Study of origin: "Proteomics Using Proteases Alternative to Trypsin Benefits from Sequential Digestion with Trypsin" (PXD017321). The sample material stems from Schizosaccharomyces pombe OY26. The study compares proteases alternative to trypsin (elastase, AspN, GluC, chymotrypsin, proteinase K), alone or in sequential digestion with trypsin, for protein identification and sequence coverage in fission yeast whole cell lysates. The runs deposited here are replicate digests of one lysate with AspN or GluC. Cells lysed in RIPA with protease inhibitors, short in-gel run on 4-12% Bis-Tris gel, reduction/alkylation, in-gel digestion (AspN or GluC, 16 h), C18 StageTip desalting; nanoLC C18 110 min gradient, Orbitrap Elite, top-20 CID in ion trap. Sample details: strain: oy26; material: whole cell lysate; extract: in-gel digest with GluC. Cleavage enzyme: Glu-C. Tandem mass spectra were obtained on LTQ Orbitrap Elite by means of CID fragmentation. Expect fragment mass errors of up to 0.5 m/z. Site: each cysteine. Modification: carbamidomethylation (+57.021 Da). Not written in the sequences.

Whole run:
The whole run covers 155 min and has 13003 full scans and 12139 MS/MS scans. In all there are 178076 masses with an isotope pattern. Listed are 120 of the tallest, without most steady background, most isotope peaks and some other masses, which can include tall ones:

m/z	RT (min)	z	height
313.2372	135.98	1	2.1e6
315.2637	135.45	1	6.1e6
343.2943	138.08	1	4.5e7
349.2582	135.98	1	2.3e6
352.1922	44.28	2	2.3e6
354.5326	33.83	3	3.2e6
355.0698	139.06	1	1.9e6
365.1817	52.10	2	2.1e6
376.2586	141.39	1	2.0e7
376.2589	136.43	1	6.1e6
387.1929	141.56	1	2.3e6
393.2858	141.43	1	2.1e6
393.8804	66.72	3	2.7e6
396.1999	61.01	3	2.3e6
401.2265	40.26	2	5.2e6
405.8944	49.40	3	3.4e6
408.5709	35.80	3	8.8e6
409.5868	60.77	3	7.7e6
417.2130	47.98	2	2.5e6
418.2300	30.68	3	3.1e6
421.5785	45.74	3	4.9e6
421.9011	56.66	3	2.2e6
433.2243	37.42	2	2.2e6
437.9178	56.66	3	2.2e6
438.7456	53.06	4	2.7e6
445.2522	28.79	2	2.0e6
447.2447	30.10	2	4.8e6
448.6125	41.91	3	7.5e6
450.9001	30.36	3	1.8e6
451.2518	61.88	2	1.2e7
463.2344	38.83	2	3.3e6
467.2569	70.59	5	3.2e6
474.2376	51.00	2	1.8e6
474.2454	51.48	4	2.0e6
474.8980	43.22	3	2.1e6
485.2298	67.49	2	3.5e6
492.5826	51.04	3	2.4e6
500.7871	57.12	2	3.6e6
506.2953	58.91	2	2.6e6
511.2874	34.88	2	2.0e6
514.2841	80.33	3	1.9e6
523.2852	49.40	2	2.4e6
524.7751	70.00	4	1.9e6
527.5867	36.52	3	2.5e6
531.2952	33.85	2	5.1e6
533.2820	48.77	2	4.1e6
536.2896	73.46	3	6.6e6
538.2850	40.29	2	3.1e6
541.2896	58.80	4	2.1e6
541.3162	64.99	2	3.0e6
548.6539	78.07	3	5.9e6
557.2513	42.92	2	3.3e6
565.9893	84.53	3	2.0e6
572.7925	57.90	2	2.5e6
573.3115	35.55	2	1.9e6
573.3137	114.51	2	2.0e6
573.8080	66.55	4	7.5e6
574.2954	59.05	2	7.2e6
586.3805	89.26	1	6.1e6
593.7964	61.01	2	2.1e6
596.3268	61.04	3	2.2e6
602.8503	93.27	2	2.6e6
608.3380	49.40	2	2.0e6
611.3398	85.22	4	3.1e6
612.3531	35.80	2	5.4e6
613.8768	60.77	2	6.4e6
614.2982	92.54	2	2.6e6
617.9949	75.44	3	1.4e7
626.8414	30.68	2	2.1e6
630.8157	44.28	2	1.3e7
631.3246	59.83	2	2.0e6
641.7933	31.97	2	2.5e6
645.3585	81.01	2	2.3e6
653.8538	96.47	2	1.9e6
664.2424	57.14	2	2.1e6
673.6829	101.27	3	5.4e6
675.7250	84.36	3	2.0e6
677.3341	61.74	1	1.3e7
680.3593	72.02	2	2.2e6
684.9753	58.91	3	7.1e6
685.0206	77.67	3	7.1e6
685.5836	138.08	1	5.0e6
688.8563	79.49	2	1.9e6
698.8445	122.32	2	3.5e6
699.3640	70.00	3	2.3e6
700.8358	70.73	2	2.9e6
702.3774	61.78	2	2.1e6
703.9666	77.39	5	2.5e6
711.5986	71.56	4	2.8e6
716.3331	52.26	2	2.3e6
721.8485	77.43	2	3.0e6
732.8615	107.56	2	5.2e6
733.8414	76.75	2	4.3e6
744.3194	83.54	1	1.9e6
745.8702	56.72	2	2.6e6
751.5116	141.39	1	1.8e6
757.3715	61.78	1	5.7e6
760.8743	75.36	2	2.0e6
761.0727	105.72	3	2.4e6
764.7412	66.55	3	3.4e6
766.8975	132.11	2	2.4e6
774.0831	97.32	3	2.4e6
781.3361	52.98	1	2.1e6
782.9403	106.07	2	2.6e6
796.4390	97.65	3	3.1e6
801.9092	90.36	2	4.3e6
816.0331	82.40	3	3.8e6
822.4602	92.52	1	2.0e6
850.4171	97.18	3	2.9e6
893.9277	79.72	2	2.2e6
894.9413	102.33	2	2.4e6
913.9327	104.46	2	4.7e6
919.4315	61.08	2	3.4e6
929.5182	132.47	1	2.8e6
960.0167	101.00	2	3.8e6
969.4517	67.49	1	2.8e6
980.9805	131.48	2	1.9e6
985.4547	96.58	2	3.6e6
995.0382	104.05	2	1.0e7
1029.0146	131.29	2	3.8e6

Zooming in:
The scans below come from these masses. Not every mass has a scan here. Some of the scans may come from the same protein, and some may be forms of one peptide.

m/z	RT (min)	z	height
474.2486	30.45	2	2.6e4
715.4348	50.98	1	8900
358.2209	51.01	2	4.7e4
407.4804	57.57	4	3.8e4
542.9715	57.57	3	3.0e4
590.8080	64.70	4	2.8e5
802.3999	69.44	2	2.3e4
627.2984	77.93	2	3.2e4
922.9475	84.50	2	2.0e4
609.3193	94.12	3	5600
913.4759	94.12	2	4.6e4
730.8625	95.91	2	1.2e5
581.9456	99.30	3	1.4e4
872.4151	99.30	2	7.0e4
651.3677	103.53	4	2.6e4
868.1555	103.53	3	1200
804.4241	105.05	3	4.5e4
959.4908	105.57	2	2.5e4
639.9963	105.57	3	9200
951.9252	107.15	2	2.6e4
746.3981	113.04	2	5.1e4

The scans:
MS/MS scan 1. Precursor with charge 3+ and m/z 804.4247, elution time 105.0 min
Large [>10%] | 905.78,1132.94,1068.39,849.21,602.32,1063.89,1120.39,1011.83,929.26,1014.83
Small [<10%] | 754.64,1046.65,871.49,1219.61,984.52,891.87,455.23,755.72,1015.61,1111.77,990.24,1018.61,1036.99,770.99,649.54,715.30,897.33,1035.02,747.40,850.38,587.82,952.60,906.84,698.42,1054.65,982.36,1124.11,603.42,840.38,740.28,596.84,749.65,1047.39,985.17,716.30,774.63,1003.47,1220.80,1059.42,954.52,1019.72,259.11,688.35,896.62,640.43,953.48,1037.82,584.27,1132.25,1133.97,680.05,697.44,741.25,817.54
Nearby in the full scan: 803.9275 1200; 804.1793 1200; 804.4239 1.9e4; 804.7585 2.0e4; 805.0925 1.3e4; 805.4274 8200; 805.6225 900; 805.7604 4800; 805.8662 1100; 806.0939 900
Peptide matches:
* TALGTGLVHSVGVSNFRIPDLEE | very high
Fragment matches: 259.11 (y2-H2O) | 584.27 (y5-H2O) | 602.32 (y5) | 603.42 (y5 iso1) | 640.43 (b14^2) | 849.21 (b17^2) | 871.49 (y7) | 905.78 (b18^2) | 1011.83 (b20^2) | 1063.89 (y20^2) | 1068.39 (b21^2) | 1120.39 (y21^2) | 1132.94 (b22^2) | 1219.61 (y10) | 1220.80 (y10 iso1)

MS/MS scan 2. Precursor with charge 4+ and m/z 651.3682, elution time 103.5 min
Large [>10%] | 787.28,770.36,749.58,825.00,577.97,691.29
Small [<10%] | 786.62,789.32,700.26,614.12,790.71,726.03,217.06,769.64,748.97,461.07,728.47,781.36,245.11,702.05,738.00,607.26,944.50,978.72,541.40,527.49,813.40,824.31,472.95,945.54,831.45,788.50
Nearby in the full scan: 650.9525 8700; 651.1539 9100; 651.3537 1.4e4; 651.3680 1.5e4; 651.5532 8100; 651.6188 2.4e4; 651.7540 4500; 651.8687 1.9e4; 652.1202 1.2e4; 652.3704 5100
Peptide matches:
* MLIAAMGPKIPVPAYGVGTALFKKE | high
Fragment matches: 217.06 (a2) | 245.11 (b2) | 461.07 (y13^3) | 691.29 (y13^2) | 702.05 (y20^3) | 749.58 (y22^3) | 787.28 (y23^3) | 789.32 (y15^2)

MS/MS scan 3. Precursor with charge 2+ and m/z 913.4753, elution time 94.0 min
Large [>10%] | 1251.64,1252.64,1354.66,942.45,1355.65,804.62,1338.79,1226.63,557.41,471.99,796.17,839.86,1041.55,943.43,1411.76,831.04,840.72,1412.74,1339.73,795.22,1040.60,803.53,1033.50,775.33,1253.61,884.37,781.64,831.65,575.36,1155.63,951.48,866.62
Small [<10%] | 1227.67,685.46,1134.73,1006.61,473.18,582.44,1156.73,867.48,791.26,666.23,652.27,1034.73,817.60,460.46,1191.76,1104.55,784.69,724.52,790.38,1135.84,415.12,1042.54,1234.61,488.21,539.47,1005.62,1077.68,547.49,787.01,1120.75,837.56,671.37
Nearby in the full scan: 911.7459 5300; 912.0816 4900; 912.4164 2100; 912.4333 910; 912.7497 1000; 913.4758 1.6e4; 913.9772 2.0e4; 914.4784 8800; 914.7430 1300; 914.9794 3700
Peptide matches:
* GYGPLSPLVRDAQGPVAE | very high
Fragment matches: 415.12 (y4) | 471.99 (y9^2) | 488.21 (b5) | 575.36 (b6) | 671.37 (y7) | 803.53 (y16^2) | 804.62 (b16^2) | 884.37 (b9) | 942.45 (y9) | 943.43 (y9 iso1) | 1040.60 (b10) | 1041.55 (y10) | 1042.54 (y10 iso1) | 1155.63 (b11) | 1156.73 (b11 iso1) | 1226.63 (b12) | 1227.67 (b12 iso1) | 1234.61 (y12-NH3) | 1251.64 (y12) | 1252.64 (y12 iso1) | 1338.79 (y13) | 1339.73 (y13 iso1) | 1354.66 (b13) | 1355.65 (b13 iso1) | 1411.76 (b14) | 1412.74 (b14 iso1)

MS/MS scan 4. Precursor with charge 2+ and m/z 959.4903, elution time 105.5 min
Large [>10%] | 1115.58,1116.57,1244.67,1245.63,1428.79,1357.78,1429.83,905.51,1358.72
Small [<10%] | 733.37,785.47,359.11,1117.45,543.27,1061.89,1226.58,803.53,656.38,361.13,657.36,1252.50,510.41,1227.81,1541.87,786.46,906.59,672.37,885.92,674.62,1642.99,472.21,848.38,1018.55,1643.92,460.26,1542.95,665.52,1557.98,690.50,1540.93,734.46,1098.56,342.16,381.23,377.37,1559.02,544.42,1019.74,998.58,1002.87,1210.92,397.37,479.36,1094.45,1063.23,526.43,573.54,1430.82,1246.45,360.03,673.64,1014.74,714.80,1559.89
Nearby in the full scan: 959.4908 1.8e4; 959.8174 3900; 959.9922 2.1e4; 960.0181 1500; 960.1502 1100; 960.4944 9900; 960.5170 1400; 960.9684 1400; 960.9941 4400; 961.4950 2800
Peptide matches:
* FQTIAIEPLGDCIVGRE | very high
Fragment matches: 361.13 (y3) | 377.37 (b3) | 460.26 (y4) | 543.27 (b5-H2O) | 573.54 (y5) | 656.38 (b6-H2O) | 733.37 (y6) | 734.46 (y6 iso1) | 785.47 (b7-H2O) | 803.53 (b7) | 848.38 (y7) | 905.51 (y8) | 906.59 (y8 iso1) | 1018.55 (y9) | 1019.74 (y9 iso1) | 1098.56 (y10-NH3) | 1115.58 (y10) | 1116.57 (y10 iso1) | 1226.58 (y11-H2O) | 1244.67 (y11) | 1245.63 (y11 iso1) | 1357.78 (y12) | 1358.72 (y12 iso1) | 1428.79 (y13) | 1429.83 (y13 iso1) | 1540.93 (b14-NH3) | 1541.87 (y14) | 1542.95 (y14 iso1) | 1557.98 (b14) | 1559.02 (b14 iso1) | 1642.99 (y15) | 1643.92 (y15 iso1)

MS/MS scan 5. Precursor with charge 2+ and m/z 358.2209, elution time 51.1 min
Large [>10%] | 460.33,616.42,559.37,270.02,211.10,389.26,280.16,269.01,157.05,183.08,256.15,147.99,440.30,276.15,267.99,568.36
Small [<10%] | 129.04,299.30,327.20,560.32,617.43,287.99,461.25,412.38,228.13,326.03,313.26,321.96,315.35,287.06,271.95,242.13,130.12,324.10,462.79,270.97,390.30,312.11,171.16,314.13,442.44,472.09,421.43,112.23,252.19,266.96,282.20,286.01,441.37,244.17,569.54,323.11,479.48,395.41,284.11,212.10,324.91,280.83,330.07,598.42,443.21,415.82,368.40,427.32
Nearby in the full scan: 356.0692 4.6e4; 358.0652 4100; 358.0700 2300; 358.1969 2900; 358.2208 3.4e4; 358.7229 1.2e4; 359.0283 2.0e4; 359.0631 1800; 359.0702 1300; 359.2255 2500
Peptide matches:
* VGVALKE | very high
Fragment matches: 129.04 (a2) | 147.99 (y1) | 157.05 (b2) | 228.13 (a3) | 256.15 (b3) | 276.15 (y2) | 280.16 (y5^2) | 327.20 (b4) | 389.26 (y3) | 390.30 (y3 iso1) | 440.30 (b5) | 441.37 (b5 iso1) | 460.33 (y4) | 461.25 (y4 iso1) | 559.37 (y5) | 560.32 (y5 iso1) | 568.36 (b6) | 569.54 (b6 iso1) | 616.42 (y6) | 617.43 (y6 iso1)

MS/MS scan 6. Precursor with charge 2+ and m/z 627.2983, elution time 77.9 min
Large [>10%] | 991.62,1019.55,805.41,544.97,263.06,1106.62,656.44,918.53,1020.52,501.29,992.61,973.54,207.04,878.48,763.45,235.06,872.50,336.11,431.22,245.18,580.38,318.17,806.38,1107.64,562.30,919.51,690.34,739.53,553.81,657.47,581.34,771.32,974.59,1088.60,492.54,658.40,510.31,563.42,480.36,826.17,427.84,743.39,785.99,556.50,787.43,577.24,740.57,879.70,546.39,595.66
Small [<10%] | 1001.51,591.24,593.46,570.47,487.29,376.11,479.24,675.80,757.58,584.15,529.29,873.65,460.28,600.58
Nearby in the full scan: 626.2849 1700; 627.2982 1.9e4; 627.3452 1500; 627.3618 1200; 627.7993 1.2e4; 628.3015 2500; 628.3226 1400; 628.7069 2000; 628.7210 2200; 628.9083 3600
Peptide matches:
* SFTLDKADIDE | very high
Fragment matches: 235.06 (b2) | 263.06 (y2) | 318.17 (b3-H2O) | 336.11 (b3) | 376.11 (y3) | 510.31 (y9^2) | 546.39 (b5-H2O) | 562.30 (y5) | 690.34 (y6) | 763.45 (b7) | 787.43 (y7-H2O) | 805.41 (y7) | 806.38 (y7 iso1) | 878.48 (b8) | 918.53 (y8) | 919.51 (y8 iso1) | 973.54 (b9-H2O) | 974.59 (b9-H2O iso1) | 991.62 (b9) | 992.61 (b9 iso1) | 1001.51 (y9-H2O) | 1019.55 (y9) | 1020.52 (y9 iso1) | 1088.60 (b10-H2O) | 1106.62 (b10) | 1107.64 (b10 iso1)

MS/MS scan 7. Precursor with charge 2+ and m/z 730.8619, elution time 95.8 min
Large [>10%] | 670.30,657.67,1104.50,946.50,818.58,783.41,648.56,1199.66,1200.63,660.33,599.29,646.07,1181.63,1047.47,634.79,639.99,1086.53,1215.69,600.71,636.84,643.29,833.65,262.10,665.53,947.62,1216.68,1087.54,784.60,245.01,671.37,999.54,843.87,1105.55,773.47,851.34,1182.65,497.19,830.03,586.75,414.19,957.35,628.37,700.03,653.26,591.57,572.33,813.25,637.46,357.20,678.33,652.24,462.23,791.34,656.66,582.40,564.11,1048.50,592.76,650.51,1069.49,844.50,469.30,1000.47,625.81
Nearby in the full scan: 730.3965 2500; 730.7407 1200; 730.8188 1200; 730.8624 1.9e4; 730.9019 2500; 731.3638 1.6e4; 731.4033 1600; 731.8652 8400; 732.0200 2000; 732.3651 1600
Peptide matches:
* LGWGTYIAHSLNE | very high
Fragment matches: 245.01 (y2-NH3) | 262.10 (y2) | 357.20 (b3) | 414.19 (b4) | 462.23 (y4) | 497.19 (b5-H2O) | 599.29 (y5) | 646.07 (y11^2) | 653.26 (y6-NH3) | 660.33 (b6-H2O) | 670.30 (y6) | 671.37 (y6 iso1) | 678.33 (b6) | 773.47 (b7-H2O) | 783.41 (y7) | 784.60 (y7 iso1) | 791.34 (b7) | 844.50 (b8-H2O) | 946.50 (y8) | 947.62 (y8 iso1) | 999.54 (b9) | 1000.47 (b9 iso1) | 1047.47 (y9) | 1048.50 (y9 iso1) | 1086.53 (b10) | 1104.50 (y10) | 1105.55 (y10 iso1) | 1181.63 (b11-H2O) | 1182.65 (b11-H2O iso1) | 1199.66 (b11)

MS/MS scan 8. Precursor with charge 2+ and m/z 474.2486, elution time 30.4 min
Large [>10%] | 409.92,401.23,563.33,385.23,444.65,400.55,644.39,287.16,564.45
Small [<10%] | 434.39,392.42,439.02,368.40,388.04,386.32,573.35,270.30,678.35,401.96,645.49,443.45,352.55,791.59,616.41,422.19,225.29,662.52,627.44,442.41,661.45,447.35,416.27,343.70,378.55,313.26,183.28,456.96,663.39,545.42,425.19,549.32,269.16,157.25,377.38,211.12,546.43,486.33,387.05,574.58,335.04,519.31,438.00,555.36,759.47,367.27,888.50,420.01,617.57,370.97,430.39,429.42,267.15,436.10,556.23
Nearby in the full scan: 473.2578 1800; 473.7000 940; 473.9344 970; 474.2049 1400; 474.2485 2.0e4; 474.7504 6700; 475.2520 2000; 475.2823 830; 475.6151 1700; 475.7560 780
Peptide matches:
* RLDTSARE | very high
Fragment matches: 270.30 (b2) | 287.16 (y2-NH3 or b5^2) | 367.27 (b3-H2O) | 385.23 (b3) | 386.32 (b3 iso1) | 486.33 (b4) | 555.36 (b5-H2O) | 563.33 (y5) | 564.45 (y5 iso1) | 573.35 (b5) | 616.41 (a6) | 627.44 (b6-NH3) | 644.39 (b6) | 678.35 (y6)

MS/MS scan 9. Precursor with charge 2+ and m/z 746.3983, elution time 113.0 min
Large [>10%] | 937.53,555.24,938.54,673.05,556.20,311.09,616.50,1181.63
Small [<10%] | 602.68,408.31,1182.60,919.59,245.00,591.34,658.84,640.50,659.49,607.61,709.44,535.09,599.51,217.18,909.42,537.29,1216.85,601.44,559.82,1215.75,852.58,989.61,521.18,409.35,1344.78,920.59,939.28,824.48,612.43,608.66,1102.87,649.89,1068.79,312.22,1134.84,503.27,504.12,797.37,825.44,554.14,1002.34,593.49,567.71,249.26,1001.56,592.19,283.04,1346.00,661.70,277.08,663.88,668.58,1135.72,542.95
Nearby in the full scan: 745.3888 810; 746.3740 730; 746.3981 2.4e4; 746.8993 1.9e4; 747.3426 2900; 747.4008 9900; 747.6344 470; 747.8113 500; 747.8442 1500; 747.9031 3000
Peptide matches:
* LYLLHSPIPFYE | very high
Fragment matches: 311.09 (y2) | 537.29 (y4-H2O) | 555.24 (y4) | 556.20 (y4 iso1) | 591.34 (b10^2) | 640.50 (b5) | 673.05 (b11^2) | 709.44 (b6-H2O) | 824.48 (b7) | 919.59 (b8-H2O) | 920.59 (b8-H2O iso1) | 937.53 (b8) | 938.54 (b8 iso1) | 989.61 (y8) | 1181.63 (b10) | 1182.60 (b10 iso1) | 1215.75 (y10)

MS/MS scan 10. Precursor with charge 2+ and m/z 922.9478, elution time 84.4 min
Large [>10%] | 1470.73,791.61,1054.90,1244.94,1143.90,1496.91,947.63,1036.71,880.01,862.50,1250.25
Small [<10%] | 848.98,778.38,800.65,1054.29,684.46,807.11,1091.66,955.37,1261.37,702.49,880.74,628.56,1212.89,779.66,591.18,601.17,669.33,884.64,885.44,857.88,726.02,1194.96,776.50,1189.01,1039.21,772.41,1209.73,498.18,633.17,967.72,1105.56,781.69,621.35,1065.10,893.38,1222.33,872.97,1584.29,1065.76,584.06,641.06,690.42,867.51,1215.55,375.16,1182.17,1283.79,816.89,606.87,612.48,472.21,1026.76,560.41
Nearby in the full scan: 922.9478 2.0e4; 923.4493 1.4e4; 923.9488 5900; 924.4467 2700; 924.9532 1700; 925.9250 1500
Peptide matches:
* TSSVPETPVGVSAANVSNE | very high
Fragment matches: 375.16 (b4) | 684.46 (b7-H2O) | 702.49 (b7) | 781.69 (b8-H2O) | 791.61 (y8) | 880.74 (b9-H2O) | 947.63 (y10) | 1026.76 (a11) | 1036.71 (b11-H2O) | 1054.90 (b11) | 1143.90 (y12) | 1212.89 (b13) | 1244.94 (y13) | 1283.79 (b14) | 1470.73 (y15) | 1496.91 (b16)

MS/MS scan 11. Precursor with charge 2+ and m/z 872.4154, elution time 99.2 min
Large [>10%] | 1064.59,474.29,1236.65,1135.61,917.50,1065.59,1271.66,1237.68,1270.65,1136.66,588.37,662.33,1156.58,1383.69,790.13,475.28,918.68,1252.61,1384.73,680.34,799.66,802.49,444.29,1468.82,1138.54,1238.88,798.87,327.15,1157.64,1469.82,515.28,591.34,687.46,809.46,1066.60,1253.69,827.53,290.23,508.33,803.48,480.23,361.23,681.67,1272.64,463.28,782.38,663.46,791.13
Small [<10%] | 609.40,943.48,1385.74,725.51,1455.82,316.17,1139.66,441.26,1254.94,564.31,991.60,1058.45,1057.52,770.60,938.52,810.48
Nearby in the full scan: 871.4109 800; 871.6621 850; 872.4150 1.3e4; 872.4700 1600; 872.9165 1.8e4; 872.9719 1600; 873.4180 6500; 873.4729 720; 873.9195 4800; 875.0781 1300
Peptide matches:
* FAAAFTAFDDVNPTKE | very high
Fragment matches: 290.23 (b3) | 361.23 (b4) | 474.29 (y4) | 475.28 (y4 iso1) | 480.23 (a5) | 508.33 (b5) | 588.37 (y5) | 591.34 (b6-H2O) | 609.40 (b6) | 662.33 (b7-H2O) | 663.46 (b7-H2O iso1) | 680.34 (b7) | 687.46 (y6) | 798.87 (y15^2 or b15^2) | 802.49 (y7) | 803.48 (y7 iso1) | 809.46 (b8-H2O) | 827.53 (b8) | 917.50 (y8) | 918.68 (y8 iso1) | 1057.52 (b10) | 1064.59 (y9) | 1065.59 (y9 iso1) | 1135.61 (y10) | 1136.66 (y10 iso1) | 1138.54 (b11-H2O) | 1139.66 (b11-H2O iso1) | 1156.58 (b11) | 1157.64 (b11 iso1) | 1236.65 (y11) | 1237.68 (y11 iso1) | 1252.61 (b12-H2O) | 1253.69 (b12-H2O iso1) | 1270.65 (b12) | 1383.69 (y12) | 1384.73 (y12 iso1) | 1468.82 (b14) | 1469.82 (b14 iso1)

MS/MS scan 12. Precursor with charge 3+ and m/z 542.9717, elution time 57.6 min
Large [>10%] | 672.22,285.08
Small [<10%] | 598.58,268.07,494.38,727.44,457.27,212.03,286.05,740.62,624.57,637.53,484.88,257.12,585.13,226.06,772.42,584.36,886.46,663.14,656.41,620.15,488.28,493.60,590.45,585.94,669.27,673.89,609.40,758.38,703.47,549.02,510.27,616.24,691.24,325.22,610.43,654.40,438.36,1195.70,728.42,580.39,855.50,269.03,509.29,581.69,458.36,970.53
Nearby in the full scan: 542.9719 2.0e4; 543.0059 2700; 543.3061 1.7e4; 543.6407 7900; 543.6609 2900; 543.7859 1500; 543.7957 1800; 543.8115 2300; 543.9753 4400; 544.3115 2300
Peptide matches:
* FHPQVYKAAKPLVE | very high
Fragment matches: 257.12 (a2) | 268.07 (b2-NH3) | 285.08 (b2) | 457.27 (y4) | 458.36 (y4 iso1) | 672.22 (y12^2) | 727.44 (y7) | 728.42 (y7 iso1) | 772.42 (b6) | 855.50 (y8)

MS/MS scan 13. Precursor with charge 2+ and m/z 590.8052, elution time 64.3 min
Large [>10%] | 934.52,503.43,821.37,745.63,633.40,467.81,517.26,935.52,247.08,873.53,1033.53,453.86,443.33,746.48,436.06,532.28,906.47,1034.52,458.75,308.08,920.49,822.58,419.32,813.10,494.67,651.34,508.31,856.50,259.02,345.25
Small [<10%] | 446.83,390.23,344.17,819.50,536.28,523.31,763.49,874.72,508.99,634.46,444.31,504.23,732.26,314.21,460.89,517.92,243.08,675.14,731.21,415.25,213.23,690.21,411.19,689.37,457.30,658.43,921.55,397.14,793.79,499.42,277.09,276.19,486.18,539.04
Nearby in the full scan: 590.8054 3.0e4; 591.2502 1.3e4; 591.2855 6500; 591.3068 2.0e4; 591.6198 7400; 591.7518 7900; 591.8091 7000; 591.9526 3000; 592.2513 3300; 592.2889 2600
Peptide matches:
* FCQSKGIIVE | very high
Fragment matches: 247.08 (y2) | 308.08 (b2) | 411.19 (b7^2) | 436.06 (b3) | 467.81 (b8^2) | 517.26 (y9^2 or b9^2) | 523.31 (b4) | 651.34 (b5) | 658.43 (y6) | 690.21 (b6-H2O) | 745.63 (y7) | 746.48 (y7 iso1) | 821.37 (b7) | 856.50 (y8-NH3) | 873.53 (y8) | 874.72 (y8 iso1) | 906.47 (a8) | 934.52 (b8) | 935.52 (b8 iso1) | 1033.53 (y9 or b9)

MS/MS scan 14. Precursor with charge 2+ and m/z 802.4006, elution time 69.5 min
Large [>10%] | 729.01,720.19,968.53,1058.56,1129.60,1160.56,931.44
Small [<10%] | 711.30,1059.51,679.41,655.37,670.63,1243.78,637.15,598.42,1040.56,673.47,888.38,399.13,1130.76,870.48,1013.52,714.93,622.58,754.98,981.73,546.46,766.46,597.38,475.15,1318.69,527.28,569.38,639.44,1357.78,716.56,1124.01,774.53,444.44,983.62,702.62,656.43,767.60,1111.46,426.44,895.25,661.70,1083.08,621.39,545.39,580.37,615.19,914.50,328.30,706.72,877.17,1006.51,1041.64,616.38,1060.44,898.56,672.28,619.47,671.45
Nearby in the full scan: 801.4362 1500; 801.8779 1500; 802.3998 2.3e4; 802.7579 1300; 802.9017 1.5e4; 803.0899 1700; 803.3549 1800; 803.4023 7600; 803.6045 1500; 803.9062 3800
Peptide matches:
* LATSATQQSGLANNVE | very high
Fragment matches: 475.15 (y4) | 527.28 (b6-H2O) | 545.39 (b6) | 655.37 (b7-H2O) | 673.47 (b7) | 870.48 (b9-H2O) | 888.38 (b9) | 914.50 (y9-NH3) | 931.44 (y9) | 1040.56 (b11-H2O) | 1041.64 (b11-H2O iso1) | 1058.56 (b11) | 1059.51 (y10) | 1060.44 (y10 iso1) | 1129.60 (b12) | 1130.76 (b12 iso1) | 1160.56 (y11) | 1243.78 (b13) | 1318.69 (y13) | 1357.78 (b14)

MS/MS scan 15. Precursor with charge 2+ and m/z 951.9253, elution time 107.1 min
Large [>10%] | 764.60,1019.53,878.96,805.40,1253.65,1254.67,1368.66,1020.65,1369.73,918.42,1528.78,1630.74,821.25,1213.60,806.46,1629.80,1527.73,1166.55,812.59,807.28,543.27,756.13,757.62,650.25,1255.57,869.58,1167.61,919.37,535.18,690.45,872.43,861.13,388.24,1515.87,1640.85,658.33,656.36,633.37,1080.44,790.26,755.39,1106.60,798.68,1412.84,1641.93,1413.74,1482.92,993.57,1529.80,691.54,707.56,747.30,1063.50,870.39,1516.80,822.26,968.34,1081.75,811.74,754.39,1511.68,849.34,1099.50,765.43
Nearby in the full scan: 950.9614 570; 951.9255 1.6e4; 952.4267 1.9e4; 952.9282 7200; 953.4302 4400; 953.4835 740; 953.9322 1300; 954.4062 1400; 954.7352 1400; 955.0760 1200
Compared with scan 6, this peptide measures about 649.25 Da heavier. The peaks in common include that scan's y6, y7, y8 and y9. Shifted by that mass: scan 6's b8 to 1527.73 (b13 here), b9 to 1640.85 (b14 here).
Peptide matches:
* CLNFDSFTLDKADIDE | very high
Fragment matches: 388.24 (b3) | 535.18 (b4) | 633.37 (b5-NH3) | 650.25 (b5) | 690.45 (y6) | 764.60 (b13^2) | 805.40 (y7) | 806.46 (y7 iso1) | 821.25 (b14^2) | 918.42 (y8) | 919.37 (y8 iso1) | 968.34 (b8-NH3) | 1019.53 (y9) | 1020.65 (y9 iso1) | 1080.44 (b9-H2O) | 1166.55 (y10) | 1167.61 (y10 iso1) | 1213.60 (b10) | 1253.65 (y11) | 1254.67 (y11 iso1) | 1368.66 (y12) | 1369.73 (y12 iso1) | 1515.87 (y13) | 1516.80 (y13 iso1) | 1527.73 (b13) | 1629.80 (y14) | 1630.74 (y14 iso1) | 1640.85 (b14) | 1641.93 (b14 iso1)

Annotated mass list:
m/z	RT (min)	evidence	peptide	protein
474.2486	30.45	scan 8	RLDTSARE	taf12
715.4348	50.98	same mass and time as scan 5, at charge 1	VGVALKE	SPAC19G12.09
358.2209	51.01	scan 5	VGVALKE	SPAC19G12.09
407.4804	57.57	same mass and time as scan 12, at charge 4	FHPQVYKAAKPLVE	SPAC19G12.09
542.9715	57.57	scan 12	FHPQVYKAAKPLVE	SPAC19G12.09
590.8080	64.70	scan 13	FCQSKGIIVE	SPAC19G12.09
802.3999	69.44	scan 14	LATSATQQSGLANNVE	taf12
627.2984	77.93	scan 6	SFTLDKADIDE	SPAC19G12.09
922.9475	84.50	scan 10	TSSVPETPVGVSAANVSNE	taf12
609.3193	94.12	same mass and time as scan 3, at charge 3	GYGPLSPLVRDAQGPVAE	SPAC19G12.09
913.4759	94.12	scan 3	GYGPLSPLVRDAQGPVAE	SPAC19G12.09
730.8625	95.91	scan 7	LGWGTYIAHSLNE	SPAPB24D3.07c
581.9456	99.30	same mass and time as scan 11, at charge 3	FAAAFTAFDDVNPTKE	SPAPB24D3.07c
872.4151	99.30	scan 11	FAAAFTAFDDVNPTKE	SPAPB24D3.07c
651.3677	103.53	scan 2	MLIAAMGPKIPVPAYGVGTALFKKE	SPAC19G12.09
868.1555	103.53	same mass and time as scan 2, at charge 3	MLIAAMGPKIPVPAYGVGTALFKKE	SPAC19G12.09
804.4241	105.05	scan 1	TALGTGLVHSVGVSNFRIPDLEE	SPAC19G12.09
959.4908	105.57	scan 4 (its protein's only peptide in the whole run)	FQTIAIEPLGDCIVGRE	arp9 (rests on one peptide)
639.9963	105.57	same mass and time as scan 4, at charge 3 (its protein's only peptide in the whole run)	FQTIAIEPLGDCIVGRE	arp9 (rests on one peptide)
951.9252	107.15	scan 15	CLNFDSFTLDKADIDE	SPAC19G12.09
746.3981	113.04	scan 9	LYLLHSPIPFYE	SPAC19G12.09

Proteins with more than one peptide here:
- Scans 1, 2, 3, 5, 6, 9, 12, 13 and 15: 9 peptides of NAD/NADP-dependent indole-3-acetaldehyde reductase (SPAC19G12.09, O13848). These scans cover residues 1-25, 60-66, 105-116, 130-152, 168-209 and 250-265 of its 284 residues.
- Scans 7 and 11: 2 peptides of Uncharacterized protein PB24D3.07c (SPAPB24D3.07c, Q9C0Y7). These scans cover residues 129-144 and 182-194 of its 300 residues.
- Scans 8, 10 and 14: 3 peptides of SAGA complex/transcription factor TFIID complex subunit Taf12 (taf12, O13722). These scans cover residues 152-159, 242-260 and 264-279 of its 450 residues.